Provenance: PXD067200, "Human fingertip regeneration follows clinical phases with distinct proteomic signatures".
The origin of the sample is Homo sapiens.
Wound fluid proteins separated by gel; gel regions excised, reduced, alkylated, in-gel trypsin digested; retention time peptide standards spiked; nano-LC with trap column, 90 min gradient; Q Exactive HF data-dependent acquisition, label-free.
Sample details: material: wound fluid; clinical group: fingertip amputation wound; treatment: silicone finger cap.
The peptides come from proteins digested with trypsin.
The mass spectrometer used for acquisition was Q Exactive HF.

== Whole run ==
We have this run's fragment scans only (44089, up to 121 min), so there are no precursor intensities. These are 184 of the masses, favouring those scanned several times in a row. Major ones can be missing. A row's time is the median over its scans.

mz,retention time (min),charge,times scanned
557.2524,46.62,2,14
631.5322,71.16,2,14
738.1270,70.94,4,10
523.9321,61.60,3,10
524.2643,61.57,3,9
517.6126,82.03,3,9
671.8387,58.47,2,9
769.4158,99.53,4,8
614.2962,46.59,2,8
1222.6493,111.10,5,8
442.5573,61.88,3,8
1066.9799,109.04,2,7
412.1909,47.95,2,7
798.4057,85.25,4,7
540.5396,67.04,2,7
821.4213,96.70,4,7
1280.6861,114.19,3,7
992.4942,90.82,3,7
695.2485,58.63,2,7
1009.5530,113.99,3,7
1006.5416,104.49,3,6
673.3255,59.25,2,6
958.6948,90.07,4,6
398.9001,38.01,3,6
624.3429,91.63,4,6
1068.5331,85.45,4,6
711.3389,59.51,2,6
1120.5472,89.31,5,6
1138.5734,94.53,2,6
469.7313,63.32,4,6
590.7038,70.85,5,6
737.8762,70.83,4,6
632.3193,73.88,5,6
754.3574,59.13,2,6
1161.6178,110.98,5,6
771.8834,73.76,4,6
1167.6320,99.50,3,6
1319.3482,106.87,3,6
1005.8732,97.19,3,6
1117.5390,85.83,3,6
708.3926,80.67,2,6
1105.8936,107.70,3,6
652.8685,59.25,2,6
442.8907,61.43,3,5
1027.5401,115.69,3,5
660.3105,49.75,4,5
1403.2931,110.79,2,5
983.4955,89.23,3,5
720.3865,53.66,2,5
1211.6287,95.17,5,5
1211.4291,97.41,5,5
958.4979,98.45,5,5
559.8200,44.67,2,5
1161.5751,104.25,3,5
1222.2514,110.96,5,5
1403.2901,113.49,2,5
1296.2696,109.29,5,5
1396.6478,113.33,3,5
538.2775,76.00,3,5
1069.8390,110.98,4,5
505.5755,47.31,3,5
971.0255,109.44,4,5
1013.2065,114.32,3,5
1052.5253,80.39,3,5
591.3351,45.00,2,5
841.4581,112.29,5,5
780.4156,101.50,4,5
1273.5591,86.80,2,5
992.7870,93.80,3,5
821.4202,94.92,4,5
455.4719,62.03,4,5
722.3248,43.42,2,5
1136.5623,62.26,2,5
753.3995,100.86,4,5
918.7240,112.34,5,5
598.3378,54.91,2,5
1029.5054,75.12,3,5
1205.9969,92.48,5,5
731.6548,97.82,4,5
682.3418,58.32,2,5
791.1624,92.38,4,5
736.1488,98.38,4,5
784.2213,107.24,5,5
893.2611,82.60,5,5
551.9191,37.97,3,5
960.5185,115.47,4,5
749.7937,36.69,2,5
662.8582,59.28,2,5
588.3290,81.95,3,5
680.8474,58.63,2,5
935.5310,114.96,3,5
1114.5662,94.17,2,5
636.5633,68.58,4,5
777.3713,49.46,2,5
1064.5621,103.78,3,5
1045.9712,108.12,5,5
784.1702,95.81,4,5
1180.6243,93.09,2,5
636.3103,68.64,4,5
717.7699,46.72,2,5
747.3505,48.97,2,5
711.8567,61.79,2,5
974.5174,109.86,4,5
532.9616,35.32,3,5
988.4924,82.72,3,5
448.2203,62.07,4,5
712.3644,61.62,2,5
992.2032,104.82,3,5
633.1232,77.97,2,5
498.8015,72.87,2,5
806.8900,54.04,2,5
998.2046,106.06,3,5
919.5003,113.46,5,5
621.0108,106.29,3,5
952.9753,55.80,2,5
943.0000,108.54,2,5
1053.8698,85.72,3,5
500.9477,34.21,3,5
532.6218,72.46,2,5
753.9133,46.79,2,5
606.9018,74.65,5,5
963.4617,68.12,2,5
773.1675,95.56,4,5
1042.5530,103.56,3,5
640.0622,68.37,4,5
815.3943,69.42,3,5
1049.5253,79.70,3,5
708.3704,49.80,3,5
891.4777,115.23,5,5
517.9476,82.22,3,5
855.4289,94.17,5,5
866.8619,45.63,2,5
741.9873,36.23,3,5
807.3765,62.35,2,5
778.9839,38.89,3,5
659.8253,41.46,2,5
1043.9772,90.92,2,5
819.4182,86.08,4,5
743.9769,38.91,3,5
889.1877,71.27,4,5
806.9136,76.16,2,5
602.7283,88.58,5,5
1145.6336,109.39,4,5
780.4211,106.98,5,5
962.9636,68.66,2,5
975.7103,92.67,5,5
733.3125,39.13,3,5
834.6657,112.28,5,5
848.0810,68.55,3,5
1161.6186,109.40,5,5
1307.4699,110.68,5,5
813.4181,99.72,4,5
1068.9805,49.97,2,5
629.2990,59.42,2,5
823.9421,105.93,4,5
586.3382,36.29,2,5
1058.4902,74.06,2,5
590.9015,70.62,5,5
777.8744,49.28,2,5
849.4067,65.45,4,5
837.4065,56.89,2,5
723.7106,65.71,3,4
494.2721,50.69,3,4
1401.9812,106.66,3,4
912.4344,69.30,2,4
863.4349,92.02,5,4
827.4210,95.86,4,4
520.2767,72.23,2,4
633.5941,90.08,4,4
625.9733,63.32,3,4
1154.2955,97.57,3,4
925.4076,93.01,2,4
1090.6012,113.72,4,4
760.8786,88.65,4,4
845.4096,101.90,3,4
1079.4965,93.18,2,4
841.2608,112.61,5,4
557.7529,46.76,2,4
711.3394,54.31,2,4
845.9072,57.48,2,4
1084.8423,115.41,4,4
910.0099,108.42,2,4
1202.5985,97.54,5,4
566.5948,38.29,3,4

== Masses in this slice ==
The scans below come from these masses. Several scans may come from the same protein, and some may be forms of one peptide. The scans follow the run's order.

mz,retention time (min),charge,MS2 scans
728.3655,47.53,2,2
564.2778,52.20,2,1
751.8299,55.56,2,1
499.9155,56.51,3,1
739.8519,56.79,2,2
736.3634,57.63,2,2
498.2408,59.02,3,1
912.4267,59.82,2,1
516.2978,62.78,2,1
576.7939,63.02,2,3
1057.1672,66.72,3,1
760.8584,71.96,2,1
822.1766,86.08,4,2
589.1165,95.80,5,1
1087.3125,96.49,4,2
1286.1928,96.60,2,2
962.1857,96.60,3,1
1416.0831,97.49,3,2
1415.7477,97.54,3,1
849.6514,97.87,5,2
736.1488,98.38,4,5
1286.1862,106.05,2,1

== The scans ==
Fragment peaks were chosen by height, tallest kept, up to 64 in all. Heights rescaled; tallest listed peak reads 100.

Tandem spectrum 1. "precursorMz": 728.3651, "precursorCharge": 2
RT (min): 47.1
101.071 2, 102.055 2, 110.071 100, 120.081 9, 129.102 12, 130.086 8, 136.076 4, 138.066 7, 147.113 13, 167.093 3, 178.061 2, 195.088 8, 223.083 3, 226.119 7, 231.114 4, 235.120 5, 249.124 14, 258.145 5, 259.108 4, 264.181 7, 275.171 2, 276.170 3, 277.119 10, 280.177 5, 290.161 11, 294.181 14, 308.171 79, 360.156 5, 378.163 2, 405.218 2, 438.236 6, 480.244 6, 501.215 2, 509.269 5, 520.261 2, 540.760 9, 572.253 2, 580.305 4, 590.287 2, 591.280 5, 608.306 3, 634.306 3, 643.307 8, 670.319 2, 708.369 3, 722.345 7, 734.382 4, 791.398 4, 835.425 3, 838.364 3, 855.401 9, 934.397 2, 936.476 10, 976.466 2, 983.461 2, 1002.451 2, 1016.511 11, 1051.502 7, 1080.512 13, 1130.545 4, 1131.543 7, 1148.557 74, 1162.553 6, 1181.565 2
Fragment assignments: immonium H = 110.071; b_3 = 308.171; y_10 = 1148.557; y_2 = 294.181; y_1 = 147.113; y_1-H2O = 129.102; b_3-H2O = 290.161; y_8 = 936.476; immonium F = 120.081; y_1-NH3 = 130.086; y_11 2+ = 643.307; internal GH = 195.088; y_6 = 722.345; y_9 = 1051.502; y_4 = 480.244; b_11 = 1162.553; a_3 = 280.177; internal HP = 235.120; y_5-NH3 = 591.280; y_10-H2O = 1130.545; b_7 = 734.382; y_7 = 835.425; y_5 = 608.306; y_2-H2O = 276.170; y_11-H2O 2+ = 634.306; internal GH-CO = 167.093; immonium E = 102.055; immonium Q = 101.071; y_5-H2O = 590.287
Peptide matches:
1. LGHPDTLNQGEFK (confidence 0.99)
Probable second peptide in the scan: EFTPQM(+15.99)QAAYQK [z=2] - y_2 = 275.171; b_2 = 277.119; b_3 = 378.163; y_3 = 438.236; y_4 = 509.269; y_5 = 580.305; y_6 = 708.369; y_7 = 855.401; y_8 = 983.461; y_9 = 1080.512; y_10 = 1181.565

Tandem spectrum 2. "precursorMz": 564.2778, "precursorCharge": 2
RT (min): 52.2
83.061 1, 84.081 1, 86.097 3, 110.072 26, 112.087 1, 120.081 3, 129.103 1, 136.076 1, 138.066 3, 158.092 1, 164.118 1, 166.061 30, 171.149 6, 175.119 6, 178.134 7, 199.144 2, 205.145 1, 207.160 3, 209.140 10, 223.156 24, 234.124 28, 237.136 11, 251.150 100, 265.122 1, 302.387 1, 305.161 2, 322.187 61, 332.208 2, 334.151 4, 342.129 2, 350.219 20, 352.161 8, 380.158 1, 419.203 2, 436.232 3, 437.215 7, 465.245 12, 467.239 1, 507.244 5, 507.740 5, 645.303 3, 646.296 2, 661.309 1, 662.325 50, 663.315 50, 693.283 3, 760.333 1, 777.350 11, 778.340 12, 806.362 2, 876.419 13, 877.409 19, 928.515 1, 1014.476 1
Fragment assignments: b_2 = 251.150; y_2 = 322.187; y_5 = 663.315; immonium H = 110.072; a_2 = 223.156; b_3 = 350.219; y_7 = 877.409; b_4 = 465.245; y_6 = 778.340; internal HV = 237.136; internal HV-CO = 209.140; internal HVD = 352.161; y_3 = 437.215; y_1 = 175.119; y_8 2+ = 507.740; immonium L/I = 86.097; y_5-H2O = 645.303; immonium F = 120.081; b_7 = 806.362; y_2-NH3 = 305.161; b_3-H2O = 332.208; y_3-H2O = 419.203; internal DPE = 342.129; immonium R-NH3 = 112.087; y_8 = 1014.476; y_1-NH3 = 158.092; y_6-H2O = 760.333
Peptide matches:
1. LHVDPEN(+0.98)FR (confidence 0.99)

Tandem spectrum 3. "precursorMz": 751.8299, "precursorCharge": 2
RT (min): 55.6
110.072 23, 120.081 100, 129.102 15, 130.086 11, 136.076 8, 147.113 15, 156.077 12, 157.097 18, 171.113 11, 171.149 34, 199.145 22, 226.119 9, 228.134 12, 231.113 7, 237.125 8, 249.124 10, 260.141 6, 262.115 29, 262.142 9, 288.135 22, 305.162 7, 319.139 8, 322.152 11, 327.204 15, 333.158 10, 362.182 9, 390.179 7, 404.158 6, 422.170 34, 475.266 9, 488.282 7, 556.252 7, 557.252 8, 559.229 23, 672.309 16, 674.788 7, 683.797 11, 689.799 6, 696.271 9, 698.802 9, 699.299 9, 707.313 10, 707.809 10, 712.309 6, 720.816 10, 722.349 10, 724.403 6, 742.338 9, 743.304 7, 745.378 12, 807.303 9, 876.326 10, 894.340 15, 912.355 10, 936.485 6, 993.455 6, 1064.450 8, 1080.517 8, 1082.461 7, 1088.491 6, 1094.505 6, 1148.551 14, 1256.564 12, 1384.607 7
Fragment assignments: immonium F = 120.081; y_3 = 422.170; immonium H = 110.072; y_4 = 559.229; b_3-H2O = 288.135; y_5 = 672.309; y_1-H2O = 129.102; y_7-H2O = 894.340; y_1 = 147.113; y_1-NH3 = 130.086; y_7 = 912.355; y_2 = 262.142; y_6-H2O = 807.303; precursor-NH3 2+ = 743.304; y_3-H2O = 404.158
Peptide matches:
1. GTFATLSELHC(+57.02)DK with an aluminium ion in place of three protons (+23.958 Da); the site is not settled (confidence 0.90)

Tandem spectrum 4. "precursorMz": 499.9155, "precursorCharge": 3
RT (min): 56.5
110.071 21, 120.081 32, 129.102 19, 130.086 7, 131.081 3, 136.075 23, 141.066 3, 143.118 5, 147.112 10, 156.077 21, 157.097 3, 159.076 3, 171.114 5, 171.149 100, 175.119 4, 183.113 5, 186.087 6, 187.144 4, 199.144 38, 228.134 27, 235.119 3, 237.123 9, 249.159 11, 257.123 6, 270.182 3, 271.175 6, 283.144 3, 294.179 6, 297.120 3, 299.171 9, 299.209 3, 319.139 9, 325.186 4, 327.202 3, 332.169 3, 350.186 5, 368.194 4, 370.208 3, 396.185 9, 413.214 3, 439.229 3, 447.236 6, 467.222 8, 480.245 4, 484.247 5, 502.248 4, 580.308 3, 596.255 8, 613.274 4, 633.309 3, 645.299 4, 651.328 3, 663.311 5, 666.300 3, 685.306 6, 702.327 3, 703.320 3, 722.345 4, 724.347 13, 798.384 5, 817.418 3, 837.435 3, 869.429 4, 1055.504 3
Against scan 1, this peptide measures about 42.01 Da heavier. Recurring here: scan 1's y_1, y_2, y_4 and y_6. Moved by the same mass: scan 1's b_3 to 350.186.
Fragment assignments: immonium F = 120.081; immonium H = 110.071; y_1-H2O = 129.102; y_1 = 147.112; y_1-NH3 = 130.086; y_2 = 294.179; b_4 = 447.236; b_6 = 663.311; b_3 = 350.186; b_6-H2O = 645.299; y_6 = 722.345; y_4 = 480.245; b_3-H2O = 332.169; y_7-H2O = 817.418
Peptide matches:
1. (+42.01)-LGHPDTLNQGEFK (confidence 0.65)
2. none of these (confidence 0.35)

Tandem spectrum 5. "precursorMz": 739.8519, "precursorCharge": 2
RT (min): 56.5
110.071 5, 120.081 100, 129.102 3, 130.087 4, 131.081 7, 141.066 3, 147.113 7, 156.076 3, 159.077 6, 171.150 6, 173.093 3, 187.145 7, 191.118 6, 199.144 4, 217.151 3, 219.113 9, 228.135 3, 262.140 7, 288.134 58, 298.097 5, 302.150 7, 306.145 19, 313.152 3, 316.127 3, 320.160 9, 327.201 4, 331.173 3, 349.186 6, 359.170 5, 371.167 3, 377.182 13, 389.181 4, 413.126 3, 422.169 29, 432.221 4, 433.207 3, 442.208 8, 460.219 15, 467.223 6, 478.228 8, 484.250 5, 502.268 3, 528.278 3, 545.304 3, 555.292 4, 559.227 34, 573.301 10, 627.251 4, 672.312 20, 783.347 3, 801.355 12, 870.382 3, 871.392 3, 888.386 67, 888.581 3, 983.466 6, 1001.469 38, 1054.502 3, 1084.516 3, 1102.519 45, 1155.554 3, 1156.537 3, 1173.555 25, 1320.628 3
Against scan 3, this peptide measures about 23.96 Da lighter. The peaks in common include scan 3's y_1, y_2, y_3, y_4 and y_5. Shifted by that mass: scan 3's y_7 to 888.386.
Fragment assignments: immonium F = 120.081; y_7 = 888.386; b_3-H2O = 288.134; y_9 = 1102.519; y_8 = 1001.469; y_4 = 559.227; y_3 = 422.169; y_10 = 1173.555; y_5 = 672.312; b_3 = 306.145; b_5-H2O = 460.219; b_4 = 377.182; y_6 = 801.355; b_6-H2O = 573.301; internal FA = 219.113; internal TFA = 320.160; b_5 = 478.228; a_2 = 131.081; internal TFA-H2O = 302.150; y_1 = 147.113; y_2 = 262.140; a_4 = 349.186; internal FA-CO = 191.118; y_8-H2O = 983.466; b_2 = 159.077; internal SELH = 467.223; b_4-H2O = 359.170; immonium H = 110.071; internal HC(+57.02) = 298.097; y_1-NH3 = 130.087; internal HC(+57.02)D = 413.126; y_10-NH3 = 1156.537; y_10-H2O = 1155.554; internal AT = 173.093; y_9-H2O = 1084.516; y_11 = 1320.628; y_1-H2O = 129.102; y_7-H2O 13C = 871.392; y_6-H2O = 783.347; b_2-H2O = 141.066; y_7-H2O = 870.382
Peptide matches:
1. GTFATLSELHC(+57.02)DK (confidence 0.99)

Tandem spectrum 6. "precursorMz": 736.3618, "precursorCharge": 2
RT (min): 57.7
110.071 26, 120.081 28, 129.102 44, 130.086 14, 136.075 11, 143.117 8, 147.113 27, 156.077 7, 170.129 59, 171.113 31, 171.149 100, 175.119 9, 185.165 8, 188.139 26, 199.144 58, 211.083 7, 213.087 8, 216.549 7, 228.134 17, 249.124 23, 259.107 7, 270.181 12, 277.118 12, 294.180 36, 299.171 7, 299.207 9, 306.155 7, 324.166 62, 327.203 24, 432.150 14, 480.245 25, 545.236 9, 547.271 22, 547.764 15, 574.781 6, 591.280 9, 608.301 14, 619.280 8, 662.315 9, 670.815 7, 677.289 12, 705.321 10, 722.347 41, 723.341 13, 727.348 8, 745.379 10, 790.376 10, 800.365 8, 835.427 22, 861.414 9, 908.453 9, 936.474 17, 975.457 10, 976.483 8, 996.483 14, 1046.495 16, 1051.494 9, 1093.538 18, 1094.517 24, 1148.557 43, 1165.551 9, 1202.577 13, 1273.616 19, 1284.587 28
Relative to scan 1, this peptide measures about 15.99 Da heavier. The peaks in common include scan 1's y_2, y_4, y_5, y_6, y_7, y_8, y_9 and y_10. Shifted by that mass: scan 1's b_3 to 324.166.
Fragment assignments: b_3 = 324.166; y_1-H2O = 129.102; y_10 = 1148.557; y_6 = 722.347; y_2 = 294.180; b_2 = 171.113; y_11-NH3 = 1284.587; immonium F = 120.081; y_1 = 147.113; immonium H = 110.071; y_4 = 480.245; internal EF-CO = 249.124; y_7 = 835.427; internal LN = 228.134; y_8 = 936.474; y_1-NH3 = 130.086; y_5 = 608.301; internal EF = 277.118; b_9-NH3 = 975.457; y_6-NH3 = 705.321; y_5-NH3 = 591.280; y_9 = 1051.494; precursor-H2O 2+ = 727.348; internal PD = 213.087; a_2 = 143.117; b_6-H2O = 619.280; y_12-H2O 2+ = 670.815; internal GH(+15.99) = 211.083; internal EF-H2O = 259.107; b_3-H2O = 306.155; y_10 2+ = 574.781
Peptide matches:
1. LGH(+15.99)PDTLNQGEFK (confidence 0.90)

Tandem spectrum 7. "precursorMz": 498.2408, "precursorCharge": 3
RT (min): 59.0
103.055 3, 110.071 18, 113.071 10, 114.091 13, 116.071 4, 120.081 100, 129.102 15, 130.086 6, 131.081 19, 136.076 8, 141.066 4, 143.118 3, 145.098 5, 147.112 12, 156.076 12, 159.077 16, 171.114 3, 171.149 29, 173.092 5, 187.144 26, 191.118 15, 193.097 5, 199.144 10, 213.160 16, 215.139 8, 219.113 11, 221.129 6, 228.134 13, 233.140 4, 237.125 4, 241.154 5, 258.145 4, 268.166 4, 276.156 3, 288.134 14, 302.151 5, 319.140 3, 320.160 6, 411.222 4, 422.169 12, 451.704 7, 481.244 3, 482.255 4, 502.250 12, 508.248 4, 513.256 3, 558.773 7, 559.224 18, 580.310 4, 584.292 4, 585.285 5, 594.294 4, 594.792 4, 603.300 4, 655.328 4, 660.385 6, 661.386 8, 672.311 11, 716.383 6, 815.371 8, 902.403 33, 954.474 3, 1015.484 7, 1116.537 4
Against scan 5, this peptide measures about 14.01 Da heavier. Recurring here: that scan's b_2, y_1, y_3, y_4 and y_5. Shifted by that mass: scan 5's y_6 to 815.371, y_7 to 902.403, y_8 to 1015.484, y_9 to 1116.537.
Fragment assignments: immonium F = 120.081; y_7 = 902.403; internal TL-CO = 187.144; a_2 = 131.081; immonium H = 110.071; y_4 = 559.224; b_2 = 159.077; y_1-H2O = 129.102; internal FA-CO = 191.118; b_3-H2O = 288.134; y_3 = 422.169; y_1 = 147.112; y_5 = 672.311; internal FA = 219.113; y_6 = 815.371; internal TL = 215.139; y_7 2+ = 451.704; y_8 = 1015.484; y_9 2+ = 558.773; y_1-NH3 = 130.086; internal TFA = 320.160; internal AT = 173.092; y_10-H2O 2+ = 585.285; internal TFA-H2O = 302.151; internal AT-CO = 145.098; y_9 = 1116.537; b_2-H2O = 141.066; y_10 2+ 13C = 594.792; y_10 2+ = 594.294; y_8 2+ = 508.248
Peptide matches:
1. GTFATLSE(+14.02)LHC(+57.02)DK (confidence 0.90)

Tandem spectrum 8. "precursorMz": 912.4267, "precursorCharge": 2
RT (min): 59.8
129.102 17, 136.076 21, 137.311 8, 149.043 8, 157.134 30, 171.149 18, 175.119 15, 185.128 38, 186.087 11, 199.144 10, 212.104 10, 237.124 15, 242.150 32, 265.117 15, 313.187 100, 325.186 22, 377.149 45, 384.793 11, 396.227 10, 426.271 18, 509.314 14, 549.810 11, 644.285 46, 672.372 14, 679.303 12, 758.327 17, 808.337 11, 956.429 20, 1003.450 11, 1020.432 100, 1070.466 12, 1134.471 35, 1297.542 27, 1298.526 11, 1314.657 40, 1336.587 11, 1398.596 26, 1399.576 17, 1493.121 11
Fragment assignments: b_3 = 313.187; y_9 = 1020.432; internal PDESSK = 644.285; y_3 = 377.149; b_2 = 185.128; y_10 = 1134.471; internal IQ = 242.150; a_2 = 157.134; y_11 = 1297.542; y_12 = 1398.596; immonium Y = 136.076; y_9-CH4SO = 956.429; b_4 = 426.271; internal TY-CO = 237.124; internal TY = 265.117; b_5-H2O = 509.314; b_6-H2O = 672.372; y_6 = 679.303; internal NP = 212.104
Peptide matches:
1. AIQLTYNPDESSKPNM(+15.99) (confidence 0.95)
2. AIQLTYNPDESSKP(+15.99)NM (confidence 0.05)
Localization is not certain.

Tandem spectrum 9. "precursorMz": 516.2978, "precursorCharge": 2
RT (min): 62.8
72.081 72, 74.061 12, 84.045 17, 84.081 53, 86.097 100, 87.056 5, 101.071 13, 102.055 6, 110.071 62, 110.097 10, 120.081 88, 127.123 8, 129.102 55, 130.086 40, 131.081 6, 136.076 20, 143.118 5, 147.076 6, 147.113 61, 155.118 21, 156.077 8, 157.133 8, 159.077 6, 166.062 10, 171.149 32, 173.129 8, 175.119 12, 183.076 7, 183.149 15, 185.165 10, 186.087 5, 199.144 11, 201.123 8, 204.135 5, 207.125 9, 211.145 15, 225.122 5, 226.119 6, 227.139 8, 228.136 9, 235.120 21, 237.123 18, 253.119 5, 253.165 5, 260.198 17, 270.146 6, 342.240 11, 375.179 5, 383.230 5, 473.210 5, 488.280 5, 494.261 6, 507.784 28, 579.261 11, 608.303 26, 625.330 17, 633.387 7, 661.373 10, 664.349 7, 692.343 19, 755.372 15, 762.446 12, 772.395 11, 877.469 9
Fragment assignments: immonium L/I = 86.097; immonium F = 120.081; y_1 = 147.113; y_1-H2O = 129.102; immonium K-NH3 = 84.081; y_1-NH3 = 130.086; precursor-NH3 2+ = 507.784; b_5-NH3 = 608.303; b_1 = 155.118; immonium Q-NH3 = 84.045; y_2 = 260.198; b_5 = 625.330; b_6-NH3 = 755.372; immonium Q = 101.071; y_6 = 762.446; b_6 = 772.395; y_7 = 877.469; a_1 = 127.123; b_4-NH3 = 494.261; b_2 = 270.146; immonium N = 87.056; b_3 = 383.230; b_2-NH3 = 253.119
Peptide matches:
1. (+26.02)-KDLQNFLK (confidence 0.90)

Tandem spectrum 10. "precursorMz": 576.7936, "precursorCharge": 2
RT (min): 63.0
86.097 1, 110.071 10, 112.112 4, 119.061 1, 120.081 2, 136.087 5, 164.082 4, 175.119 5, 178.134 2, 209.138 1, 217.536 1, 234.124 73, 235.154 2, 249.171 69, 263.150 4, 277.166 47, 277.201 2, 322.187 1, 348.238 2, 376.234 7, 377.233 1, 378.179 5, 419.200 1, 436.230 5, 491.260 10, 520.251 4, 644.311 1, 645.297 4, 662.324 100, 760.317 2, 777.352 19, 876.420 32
Fragment assignments: y_5 = 662.324; a_2 = 249.171; b_2 = 277.166; y_7 = 876.420; y_6 = 777.352; b_4 = 491.260; immonium H = 110.071; b_3 = 376.234; y_3 = 436.230; y_1 = 175.119; y_5-NH3 = 645.297; a_1 = 112.112; immonium F = 120.081; a_3 = 348.238; immonium L/I = 86.097; y_3-NH3 = 419.200; y_2 = 322.187; y_5-H2O = 644.311
Peptide matches:
1. (+26.02)-LHVDPENFR (confidence 0.85)
2. none of these (confidence 0.15)

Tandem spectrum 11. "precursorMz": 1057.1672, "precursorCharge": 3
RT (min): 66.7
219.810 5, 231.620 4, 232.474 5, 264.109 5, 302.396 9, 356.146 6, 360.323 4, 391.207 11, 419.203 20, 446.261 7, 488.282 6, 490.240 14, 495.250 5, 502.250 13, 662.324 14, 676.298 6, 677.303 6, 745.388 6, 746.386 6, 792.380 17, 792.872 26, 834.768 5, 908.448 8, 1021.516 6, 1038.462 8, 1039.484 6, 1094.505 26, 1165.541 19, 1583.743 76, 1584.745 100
Fragment assignments: -
Peptide matches: no peptide assigned

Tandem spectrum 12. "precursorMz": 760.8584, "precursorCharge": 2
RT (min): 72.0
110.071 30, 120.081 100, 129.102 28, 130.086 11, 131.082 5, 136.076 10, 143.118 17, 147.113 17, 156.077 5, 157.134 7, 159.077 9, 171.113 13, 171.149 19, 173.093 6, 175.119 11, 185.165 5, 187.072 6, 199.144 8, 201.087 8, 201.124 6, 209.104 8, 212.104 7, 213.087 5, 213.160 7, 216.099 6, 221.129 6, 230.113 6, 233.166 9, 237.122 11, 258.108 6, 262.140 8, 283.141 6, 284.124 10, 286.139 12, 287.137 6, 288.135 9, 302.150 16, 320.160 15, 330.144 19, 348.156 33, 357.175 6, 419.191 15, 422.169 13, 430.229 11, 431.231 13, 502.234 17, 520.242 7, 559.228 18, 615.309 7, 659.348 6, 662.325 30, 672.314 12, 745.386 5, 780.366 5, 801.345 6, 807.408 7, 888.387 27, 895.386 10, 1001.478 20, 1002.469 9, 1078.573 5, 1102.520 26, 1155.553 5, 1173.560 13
Against scan 5, the neutral mass is about 42.01 Da heavier. Recurring here: scan 5's y_2, y_3, y_4, y_5, y_7, y_8, y_9 and y_10. Shifted by that mass: that scan's b_2 to 201.087, b_3 to 348.156, b_4 to 419.191, b_5 to 520.242.
Fragment assignments: immonium F = 120.081; b_3 = 348.156; immonium H = 110.071; y_1-H2O = 129.102; y_7 = 888.387; y_9 = 1102.520; y_8 = 1001.478; b_3-H2O = 330.144; y_4 = 559.228; y_1 = 147.113; b_5-H2O = 502.234; b_4 = 419.191; a_3 = 320.160; y_10 = 1173.560; y_3 = 422.169; y_5 = 672.314; y_1-NH3 = 130.086; y_2 = 262.140; b_2 = 201.087; b_6-H2O = 615.309; b_5 = 520.242; a_2 = 173.093; internal LS = 201.124; y_10-H2O = 1155.553
Peptide matches:
1. (+42.01)-GTFATLSELHC(+57.02)DK (confidence 0.85)
2. none of these (confidence 0.15)

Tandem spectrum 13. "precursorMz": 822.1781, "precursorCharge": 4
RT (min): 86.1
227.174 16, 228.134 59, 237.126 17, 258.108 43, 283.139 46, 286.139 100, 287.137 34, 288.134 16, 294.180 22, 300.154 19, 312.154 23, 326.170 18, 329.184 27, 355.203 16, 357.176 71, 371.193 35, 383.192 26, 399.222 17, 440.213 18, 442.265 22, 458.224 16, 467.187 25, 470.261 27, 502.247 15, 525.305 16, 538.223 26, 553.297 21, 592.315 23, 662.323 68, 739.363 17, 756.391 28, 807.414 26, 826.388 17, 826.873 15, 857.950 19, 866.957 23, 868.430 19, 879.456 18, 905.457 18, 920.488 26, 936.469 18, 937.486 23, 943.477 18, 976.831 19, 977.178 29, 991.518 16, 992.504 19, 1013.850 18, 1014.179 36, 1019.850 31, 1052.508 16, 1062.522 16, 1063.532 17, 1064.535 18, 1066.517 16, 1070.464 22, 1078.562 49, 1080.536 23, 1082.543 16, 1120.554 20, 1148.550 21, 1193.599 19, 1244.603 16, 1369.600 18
Fragment assignments: b_3 = 357.176; b_2 = 228.134; y_25 3+ = 977.178; a_3 = 329.184; b_10 2+ = 592.315; internal TIIN = 442.265; y_2 = 294.180; b_5-H2O = 553.297; y_10 = 1148.550; y_8 = 936.469; b_4-H2O = 440.213; b_4 = 458.224
Peptide matches:
1. NIETIINTFHQYSVK(+42.05)LGHPDTLNQGEFK (confidence 0.30)
2. none of these (confidence 0.70)

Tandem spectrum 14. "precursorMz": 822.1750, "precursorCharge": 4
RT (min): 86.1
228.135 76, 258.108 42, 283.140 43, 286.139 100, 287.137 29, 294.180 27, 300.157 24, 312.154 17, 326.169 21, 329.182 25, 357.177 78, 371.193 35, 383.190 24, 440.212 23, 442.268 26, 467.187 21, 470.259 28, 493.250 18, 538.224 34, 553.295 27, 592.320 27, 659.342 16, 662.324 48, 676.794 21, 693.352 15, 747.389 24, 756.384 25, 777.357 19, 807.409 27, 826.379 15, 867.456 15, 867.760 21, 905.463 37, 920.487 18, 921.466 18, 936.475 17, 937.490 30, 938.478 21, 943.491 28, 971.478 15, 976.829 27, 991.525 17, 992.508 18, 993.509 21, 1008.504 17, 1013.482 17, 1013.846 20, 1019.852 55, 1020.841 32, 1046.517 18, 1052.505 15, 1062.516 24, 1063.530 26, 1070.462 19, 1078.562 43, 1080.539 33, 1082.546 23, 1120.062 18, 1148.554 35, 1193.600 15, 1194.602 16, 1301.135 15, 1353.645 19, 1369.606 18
Fragment assignments: b_3 = 357.177; b_2 = 228.135; y_10 = 1148.554; y_24 3+ = 943.491; y_2 = 294.180; b_5-H2O = 553.295; internal TIIN = 442.268; a_3 = 329.182; y_19 3+ = 747.389; b_4-H2O = 440.212; y_8 = 936.475
Peptide matches:
1. NIETIINTFHQYSVK(+42.05)LGHPDTLNQGEFK (confidence 0.30)
2. none of these (confidence 0.70)

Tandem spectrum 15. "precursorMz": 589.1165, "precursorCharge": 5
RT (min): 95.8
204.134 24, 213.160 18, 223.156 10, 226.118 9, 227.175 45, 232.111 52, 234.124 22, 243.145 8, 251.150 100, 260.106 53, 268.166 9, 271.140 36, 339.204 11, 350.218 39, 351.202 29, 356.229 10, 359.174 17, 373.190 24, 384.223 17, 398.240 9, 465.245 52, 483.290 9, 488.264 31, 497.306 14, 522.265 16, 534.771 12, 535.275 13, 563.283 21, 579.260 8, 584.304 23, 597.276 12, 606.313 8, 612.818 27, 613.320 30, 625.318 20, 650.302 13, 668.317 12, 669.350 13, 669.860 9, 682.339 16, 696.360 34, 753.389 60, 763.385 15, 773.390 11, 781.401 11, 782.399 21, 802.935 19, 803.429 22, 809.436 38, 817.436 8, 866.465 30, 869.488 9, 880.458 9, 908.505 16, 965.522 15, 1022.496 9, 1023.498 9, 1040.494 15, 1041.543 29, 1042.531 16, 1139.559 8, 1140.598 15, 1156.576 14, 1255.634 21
Fragment assignments: b_2 = 251.150; b_4 = 465.245; b_3 = 350.218; internal GNV = 271.140; y_4 = 488.264; y_7 = 866.465; y_10 2+ 13C = 613.320; y_3 = 351.202; y_10 2+ = 612.818; internal LVC(+57.02) = 373.190; y_2 = 204.134; y_9 2+ = 563.283; b_14 2+ = 802.935; internal VC(+57.02)V = 359.174; internal LGNV = 384.223; y_5 = 682.339; y_8 = 965.522; a_2 = 223.156; internal LLGN = 398.240
Peptide matches:
1. LHVDPENFRLLGNVLVC(+57.02)VLAH(+57.02)HFGK (confidence 0.25)
2. none of these (confidence 0.75)

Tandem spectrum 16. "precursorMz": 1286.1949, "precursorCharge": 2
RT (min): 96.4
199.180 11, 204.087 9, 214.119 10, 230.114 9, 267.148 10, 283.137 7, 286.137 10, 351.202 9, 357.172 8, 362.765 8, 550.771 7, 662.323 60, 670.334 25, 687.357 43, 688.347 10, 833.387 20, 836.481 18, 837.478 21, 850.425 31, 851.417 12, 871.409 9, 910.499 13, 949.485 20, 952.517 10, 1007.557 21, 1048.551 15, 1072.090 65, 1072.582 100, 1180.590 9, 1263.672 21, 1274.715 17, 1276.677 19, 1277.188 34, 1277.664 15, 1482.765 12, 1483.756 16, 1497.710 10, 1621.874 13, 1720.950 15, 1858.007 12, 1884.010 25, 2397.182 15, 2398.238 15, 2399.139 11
Fragment assignments: y_19 2+ = 1072.090; y_5 = 687.357; precursor-H2O 2+ 13C = 1277.188; y_6 = 850.425; y_5-NH3 = 670.334; b_18 = 1884.010; y_18 2+ = 1007.557; y_7 = 949.485; y_6-NH3 = 833.387; precursor-H2O 2+ = 1276.677; y_14 2+ = 836.481; y_10 = 1274.715; b_17 = 1720.950; y_8 = 1048.551; b_16 = 1621.874; y_16 = 1858.007; b_2 = 214.119; internal EVG = 286.137; internal TQ = 230.114
Peptide matches:
1. VNVDEVGGEALGRLLVVYPWTQR selected as M+1 (confidence 0.90)

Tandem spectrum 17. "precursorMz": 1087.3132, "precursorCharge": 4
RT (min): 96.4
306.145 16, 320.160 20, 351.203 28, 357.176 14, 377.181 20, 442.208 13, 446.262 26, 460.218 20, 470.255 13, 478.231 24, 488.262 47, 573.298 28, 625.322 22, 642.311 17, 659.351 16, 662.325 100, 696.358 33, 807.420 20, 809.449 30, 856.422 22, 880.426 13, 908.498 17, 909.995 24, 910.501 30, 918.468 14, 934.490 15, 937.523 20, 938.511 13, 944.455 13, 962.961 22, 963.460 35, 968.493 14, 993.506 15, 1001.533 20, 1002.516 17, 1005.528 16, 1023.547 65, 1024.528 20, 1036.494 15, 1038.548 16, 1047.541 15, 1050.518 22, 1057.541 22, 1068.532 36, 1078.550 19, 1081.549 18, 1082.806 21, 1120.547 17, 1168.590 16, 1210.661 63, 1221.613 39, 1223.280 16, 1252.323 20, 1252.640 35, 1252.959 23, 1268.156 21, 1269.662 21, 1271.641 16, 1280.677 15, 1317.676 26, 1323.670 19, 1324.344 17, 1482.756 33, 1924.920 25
Fragment assignments: y_21 2+ = 1210.661; y_4 = 488.262; y_9 = 1068.532; b_17 2+ 13C = 963.460; y_6 = 696.358; y_7 = 809.449; y_3 = 351.203; b_6-H2O = 573.298; y_23 2+ = 1317.676; b_17 = 1924.920; b_5 = 478.231; y_5 = 625.322; b_17 2+ = 962.961; b_10 = 1057.541; y_22 2+ = 1268.156; b_5-H2O = 460.218; b_4 = 377.181; internal TFA = 320.160; y_8 = 908.498; b_17 3+ = 642.311; b_3 = 306.145; y_11 = 1280.677
Peptide matches:
1. GTFATLSELHC(+57.02)DKLHVDPENFRLLGNVLVC(+57.02)VLAHHFGK selected as M+2 (confidence 0.90)

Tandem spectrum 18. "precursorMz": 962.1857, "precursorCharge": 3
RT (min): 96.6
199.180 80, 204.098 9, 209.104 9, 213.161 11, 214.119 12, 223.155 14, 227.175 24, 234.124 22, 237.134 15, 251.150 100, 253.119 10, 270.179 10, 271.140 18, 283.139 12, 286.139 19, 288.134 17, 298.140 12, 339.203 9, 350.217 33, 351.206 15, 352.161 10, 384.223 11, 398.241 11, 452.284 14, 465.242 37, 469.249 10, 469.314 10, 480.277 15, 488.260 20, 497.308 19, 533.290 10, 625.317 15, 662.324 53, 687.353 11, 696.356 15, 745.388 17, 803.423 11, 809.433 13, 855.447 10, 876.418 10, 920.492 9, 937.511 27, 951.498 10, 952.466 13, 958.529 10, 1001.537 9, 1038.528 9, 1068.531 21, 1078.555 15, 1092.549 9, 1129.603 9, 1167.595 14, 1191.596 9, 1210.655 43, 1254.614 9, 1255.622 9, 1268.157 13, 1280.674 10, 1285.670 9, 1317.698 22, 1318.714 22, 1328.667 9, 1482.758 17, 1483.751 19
Compared with scan 2, the neutral mass is about 1756.99 Da heavier. Recurring here: that scan's b_2, b_3 and b_4.
Fragment assignments: b_2 = 251.150; y_21 2+ = 1210.655; b_4 = 465.242; b_3 = 350.217; y_23 2+ = 1317.698; y_9 = 1068.531; y_4 = 488.260; internal GNV = 271.140; y_3 = 351.206; y_6 = 696.356; y_5 = 625.317; y_10 = 1167.595; a_2 = 223.155; y_7 = 809.433; b_8 = 952.466; y_22 2+ = 1268.157; internal LLGN = 398.241; internal LGNV = 384.223; y_11 = 1280.674; y_17-NH3 2+ = 958.529; internal HVD = 352.161
Peptide matches:
1. LHVDPENFRLLGNVLVC(+57.02)VLAHHFGK (confidence 0.99)

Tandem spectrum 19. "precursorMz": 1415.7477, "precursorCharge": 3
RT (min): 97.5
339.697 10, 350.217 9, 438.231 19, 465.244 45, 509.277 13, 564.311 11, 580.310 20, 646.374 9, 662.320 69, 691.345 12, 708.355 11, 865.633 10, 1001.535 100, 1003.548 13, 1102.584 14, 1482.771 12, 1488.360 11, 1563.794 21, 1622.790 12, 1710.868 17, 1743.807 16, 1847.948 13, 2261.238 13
Fragment assignments: y_9 = 1001.535; b_4 = 465.244; y_14 = 1563.794; y_5 = 580.310; y_3 = 438.231; y_15 = 1710.868; y_10 = 1102.584; y_16 = 1847.948; y_4 = 509.277; b_6 = 691.345; y_6 = 708.355; internal PPVQAA = 564.311; b_3 = 350.217
Peptide matches:
1. LHVDPENFRLLGNVLVC(+57.02)VLAHHFGKEFTPPVQAAYQK selected as M+1 (confidence 0.85)
2. none of these (confidence 0.15)

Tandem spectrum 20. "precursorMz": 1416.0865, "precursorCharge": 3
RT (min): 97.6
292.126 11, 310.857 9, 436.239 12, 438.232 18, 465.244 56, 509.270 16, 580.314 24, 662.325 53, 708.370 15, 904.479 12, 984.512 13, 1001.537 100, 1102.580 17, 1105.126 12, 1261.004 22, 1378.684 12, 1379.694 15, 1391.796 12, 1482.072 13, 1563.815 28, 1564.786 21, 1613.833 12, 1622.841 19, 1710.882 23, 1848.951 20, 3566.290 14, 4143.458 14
Fragment assignments: y_9 = 1001.537; b_4 = 465.244; y_14 = 1563.815; y_5 = 580.314; y_15 = 1710.882; y_3 = 438.232; y_10 = 1102.580; y_4 = 509.270; y_6 = 708.370; y_12 13C = 1379.694; y_9-NH3 = 984.512; b_28-NH3 2+ = 1613.833; y_12 = 1378.684; y_8 = 904.479; internal YQ = 292.126
Peptide matches:
1. LHVDPENFRLLGNVLVC(+57.02)VLAHHFGKEFTPPVQAAYQK selected as M+2 (confidence 0.60)
2. LHVDPENFRLLGN(+0.98)VLVC(+57.02)VLAHHFGKEFTPPVQAAYQK selected as M+1 (confidence 0.15)
3. LHVDPEN(+0.98)FRLLGNVLVC(+57.02)VLAHHFGKEFTPPVQAAYQK selected as M+1 (confidence 0.15)
The 1 Da shift has two readings: isotope or deamidation.

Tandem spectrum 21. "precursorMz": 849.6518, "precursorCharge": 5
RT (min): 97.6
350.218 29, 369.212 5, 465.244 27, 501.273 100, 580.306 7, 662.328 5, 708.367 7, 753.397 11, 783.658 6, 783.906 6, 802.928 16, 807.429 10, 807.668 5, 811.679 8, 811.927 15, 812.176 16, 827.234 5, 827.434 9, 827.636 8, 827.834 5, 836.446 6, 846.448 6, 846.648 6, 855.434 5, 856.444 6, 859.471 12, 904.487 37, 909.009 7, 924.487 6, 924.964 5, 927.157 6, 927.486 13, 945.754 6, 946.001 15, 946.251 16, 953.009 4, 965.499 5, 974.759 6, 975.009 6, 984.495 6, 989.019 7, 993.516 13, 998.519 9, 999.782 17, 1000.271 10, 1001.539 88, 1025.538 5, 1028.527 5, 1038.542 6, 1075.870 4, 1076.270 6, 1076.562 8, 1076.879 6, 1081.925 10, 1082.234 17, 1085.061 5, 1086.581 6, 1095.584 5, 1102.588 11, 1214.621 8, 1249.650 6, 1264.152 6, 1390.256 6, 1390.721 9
Fragment assignments: y_9 2+ = 501.273; y_9 = 1001.539; y_8 = 904.487; b_3 = 350.218; b_4 = 465.244; b_14 2+ = 802.928; b_15 2+ = 859.471; y_10 = 1102.588; b_13 2+ = 753.397; y_7 = 807.429; y_21 2+ = 1214.621; y_19-NH3 2+ = 1076.562; y_5 = 580.306; b_16 2+ = 909.009; b_17 2+ = 989.019; y_6 = 708.367; y_22 2+ = 1264.152; b_18 2+ = 1038.542; y_11 = 1249.650; y_16 2+ = 924.487; b_19-NH3 2+ = 1086.581; y_19 2+ = 1085.061; y_18 2+ = 1028.527; y_17 3+ = 662.328
Peptide matches:
1. LHVDPENFRLLGNVLVC(+57.02)VLAHHFGKEFTPPVQAAYQK (confidence 0.99)

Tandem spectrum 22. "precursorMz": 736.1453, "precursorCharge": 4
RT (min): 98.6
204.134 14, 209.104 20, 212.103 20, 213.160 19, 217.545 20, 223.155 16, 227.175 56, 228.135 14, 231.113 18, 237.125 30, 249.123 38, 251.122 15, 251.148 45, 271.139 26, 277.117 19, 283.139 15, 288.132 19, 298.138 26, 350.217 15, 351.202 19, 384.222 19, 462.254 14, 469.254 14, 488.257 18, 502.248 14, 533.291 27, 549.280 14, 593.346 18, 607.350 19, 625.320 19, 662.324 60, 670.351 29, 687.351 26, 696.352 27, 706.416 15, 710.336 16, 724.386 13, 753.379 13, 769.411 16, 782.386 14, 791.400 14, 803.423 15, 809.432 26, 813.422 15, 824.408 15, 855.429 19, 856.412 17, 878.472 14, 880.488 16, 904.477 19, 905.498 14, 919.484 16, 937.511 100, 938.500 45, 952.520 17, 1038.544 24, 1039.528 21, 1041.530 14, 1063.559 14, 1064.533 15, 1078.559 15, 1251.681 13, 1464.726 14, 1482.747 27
Fragment assignments: b_16 2+ = 937.511; b_2 = 251.148; y_6 = 696.352; y_7 = 809.432; internal GNV = 271.139; y_3 = 351.202; internal LGNV = 384.222; y_5 = 625.320; y_4 = 488.257; y_16-NH3 2+ = 880.488; a_2 = 223.155; b_3 = 350.217; y_2 = 204.134
Peptide matches:
1. LHVD(+57.02)PENFRLLGNVLVC(+57.02)VLAHHFGK (confidence 0.20)
2. LHVDPE(+57.02)NFRLLGNVLVC(+57.02)VLAHHFGK (confidence 0.15)
3. none of these (confidence 0.65)
Localization is not certain.

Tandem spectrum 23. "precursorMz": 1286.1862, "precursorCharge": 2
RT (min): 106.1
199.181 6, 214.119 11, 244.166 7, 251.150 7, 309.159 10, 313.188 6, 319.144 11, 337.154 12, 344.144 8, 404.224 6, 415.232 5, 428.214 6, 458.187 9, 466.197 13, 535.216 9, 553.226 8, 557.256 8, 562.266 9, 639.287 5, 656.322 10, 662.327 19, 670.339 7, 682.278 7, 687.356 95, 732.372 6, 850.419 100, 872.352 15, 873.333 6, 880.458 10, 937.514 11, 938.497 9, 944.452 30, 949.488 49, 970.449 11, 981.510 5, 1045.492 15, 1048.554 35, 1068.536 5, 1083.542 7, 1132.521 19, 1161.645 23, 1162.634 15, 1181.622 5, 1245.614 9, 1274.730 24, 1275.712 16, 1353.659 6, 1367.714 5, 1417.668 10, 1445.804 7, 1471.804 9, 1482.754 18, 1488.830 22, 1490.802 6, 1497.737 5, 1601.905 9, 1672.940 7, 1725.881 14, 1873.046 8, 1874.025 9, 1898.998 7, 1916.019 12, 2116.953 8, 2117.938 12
Fragment assignments: y_6 = 850.419; y_5 = 687.356; y_7 = 949.488; y_8 = 1048.554; y_10 = 1274.730; y_9 = 1161.645; y_12 = 1488.830; y_17 = 1916.019; b_2 = 214.119; b_10 = 970.449; b_6 = 656.322; y_13 = 1601.905; y_12-NH3 = 1471.804; internal NVDE = 458.187; internal VDE = 344.144; b_5 = 557.256; y_5-NH3 = 670.339; y_17-NH3 = 1898.998; y_14 = 1672.940; b_11 = 1083.542; b_4 = 428.214; b_3 = 313.188; y_3 = 404.224; b_6-NH3 = 639.287
Peptide matches:
1. VNVDEVGGEALGR(+0.98)LLVVYPWTQR (confidence 0.90)

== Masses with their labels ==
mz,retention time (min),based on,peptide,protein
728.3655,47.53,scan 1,LGHPDTLNQGEFK,S100A9
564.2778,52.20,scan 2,LHVDPEN(+0.98)FR,HBB (or a close relative)
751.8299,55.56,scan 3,"GTFATLSELHC(+57.02)DK, carrying an aluminium ion in place of three protons (+23.958 Da) at an undetermined site",HBB (or a close relative)
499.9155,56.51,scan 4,(+42.01)-LGHPDTLNQGEFK (uncertain),"S100A9, if the peptide is right"
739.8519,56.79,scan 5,GTFATLSELHC(+57.02)DK,HBB (or a close relative)
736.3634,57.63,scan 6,LGH(+15.99)PDTLNQGEFK,S100A9
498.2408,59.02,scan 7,GTFATLSE(+14.02)LHC(+57.02)DK,HBB (or a close relative)
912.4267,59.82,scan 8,AIQLTYNPDESSKPNM(+15.99) (site uncertain),FGG
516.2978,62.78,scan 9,(+26.02)-KDLQNFLK,S100A9
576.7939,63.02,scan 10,(+26.02)-LHVDPENFR,HBB (or a close relative)
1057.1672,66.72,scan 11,no label,-
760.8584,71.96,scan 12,(+42.01)-GTFATLSELHC(+57.02)DK,HBB (or a close relative)
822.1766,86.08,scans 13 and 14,NIETIINTFHQYSVK(+42.05)LGHPDTLNQGEFK (only a guess),"S100A9, if the peptide is right"
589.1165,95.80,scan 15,LHVDPENFRLLGNVLVC(+57.02)VLAH(+57.02)HFGK (only a guess),"HBB (or a close relative), if the peptide is right"
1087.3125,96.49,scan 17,GTFATLSELHC(+57.02)DKLHVDPENFRLLGNVLVC(+57.02)VLAHHFGK selected as M+2,HBB (or a close relative)
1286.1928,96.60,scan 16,VNVDEVGGEALGRLLVVYPWTQR selected as M+1,HBB (or a close relative)
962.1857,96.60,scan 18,LHVDPENFRLLGNVLVC(+57.02)VLAHHFGK,HBB (or a close relative)
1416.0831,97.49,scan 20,LHVDPENFRLLGNVLVC(+57.02)VLAHHFGKEFTPPVQAAYQK selected as M+2 (uncertain),HBB (or a close relative)
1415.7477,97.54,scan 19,LHVDPENFRLLGNVLVC(+57.02)VLAHHFGKEFTPPVQAAYQK selected as M+1,HBB (or a close relative)
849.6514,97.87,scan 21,LHVDPENFRLLGNVLVC(+57.02)VLAHHFGKEFTPPVQAAYQK,HBB (or a close relative)
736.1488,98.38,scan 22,LHVD(+57.02)PENFRLLGNVLVC(+57.02)VLAHHFGK (only a guess),"HBB (or a close relative), if the peptide is right"
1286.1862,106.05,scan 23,VNVDEVGGEALGR(+0.98)LLVVYPWTQR,HBB (or a close relative)

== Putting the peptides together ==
- Scans 1, 6 and 9: 2 peptides of Protein S100-A9 (S100A9, P06702). These scans cover residues 26-38 and 43-50 of its 114 residues. Scans 4, 13 and 14 may belong here too.
- Scans 2, 3, 5, 7, 10, 12, 16, 17, 18, 19, 20, 21 and 23: 6 peptides of Hemoglobin subunit beta (HBB, P68871). These scans cover residues 19-41 and 84-133 of its 147 residues. 1 of the peptides could also come from a close relative. Scans 15 and 22 may belong here too.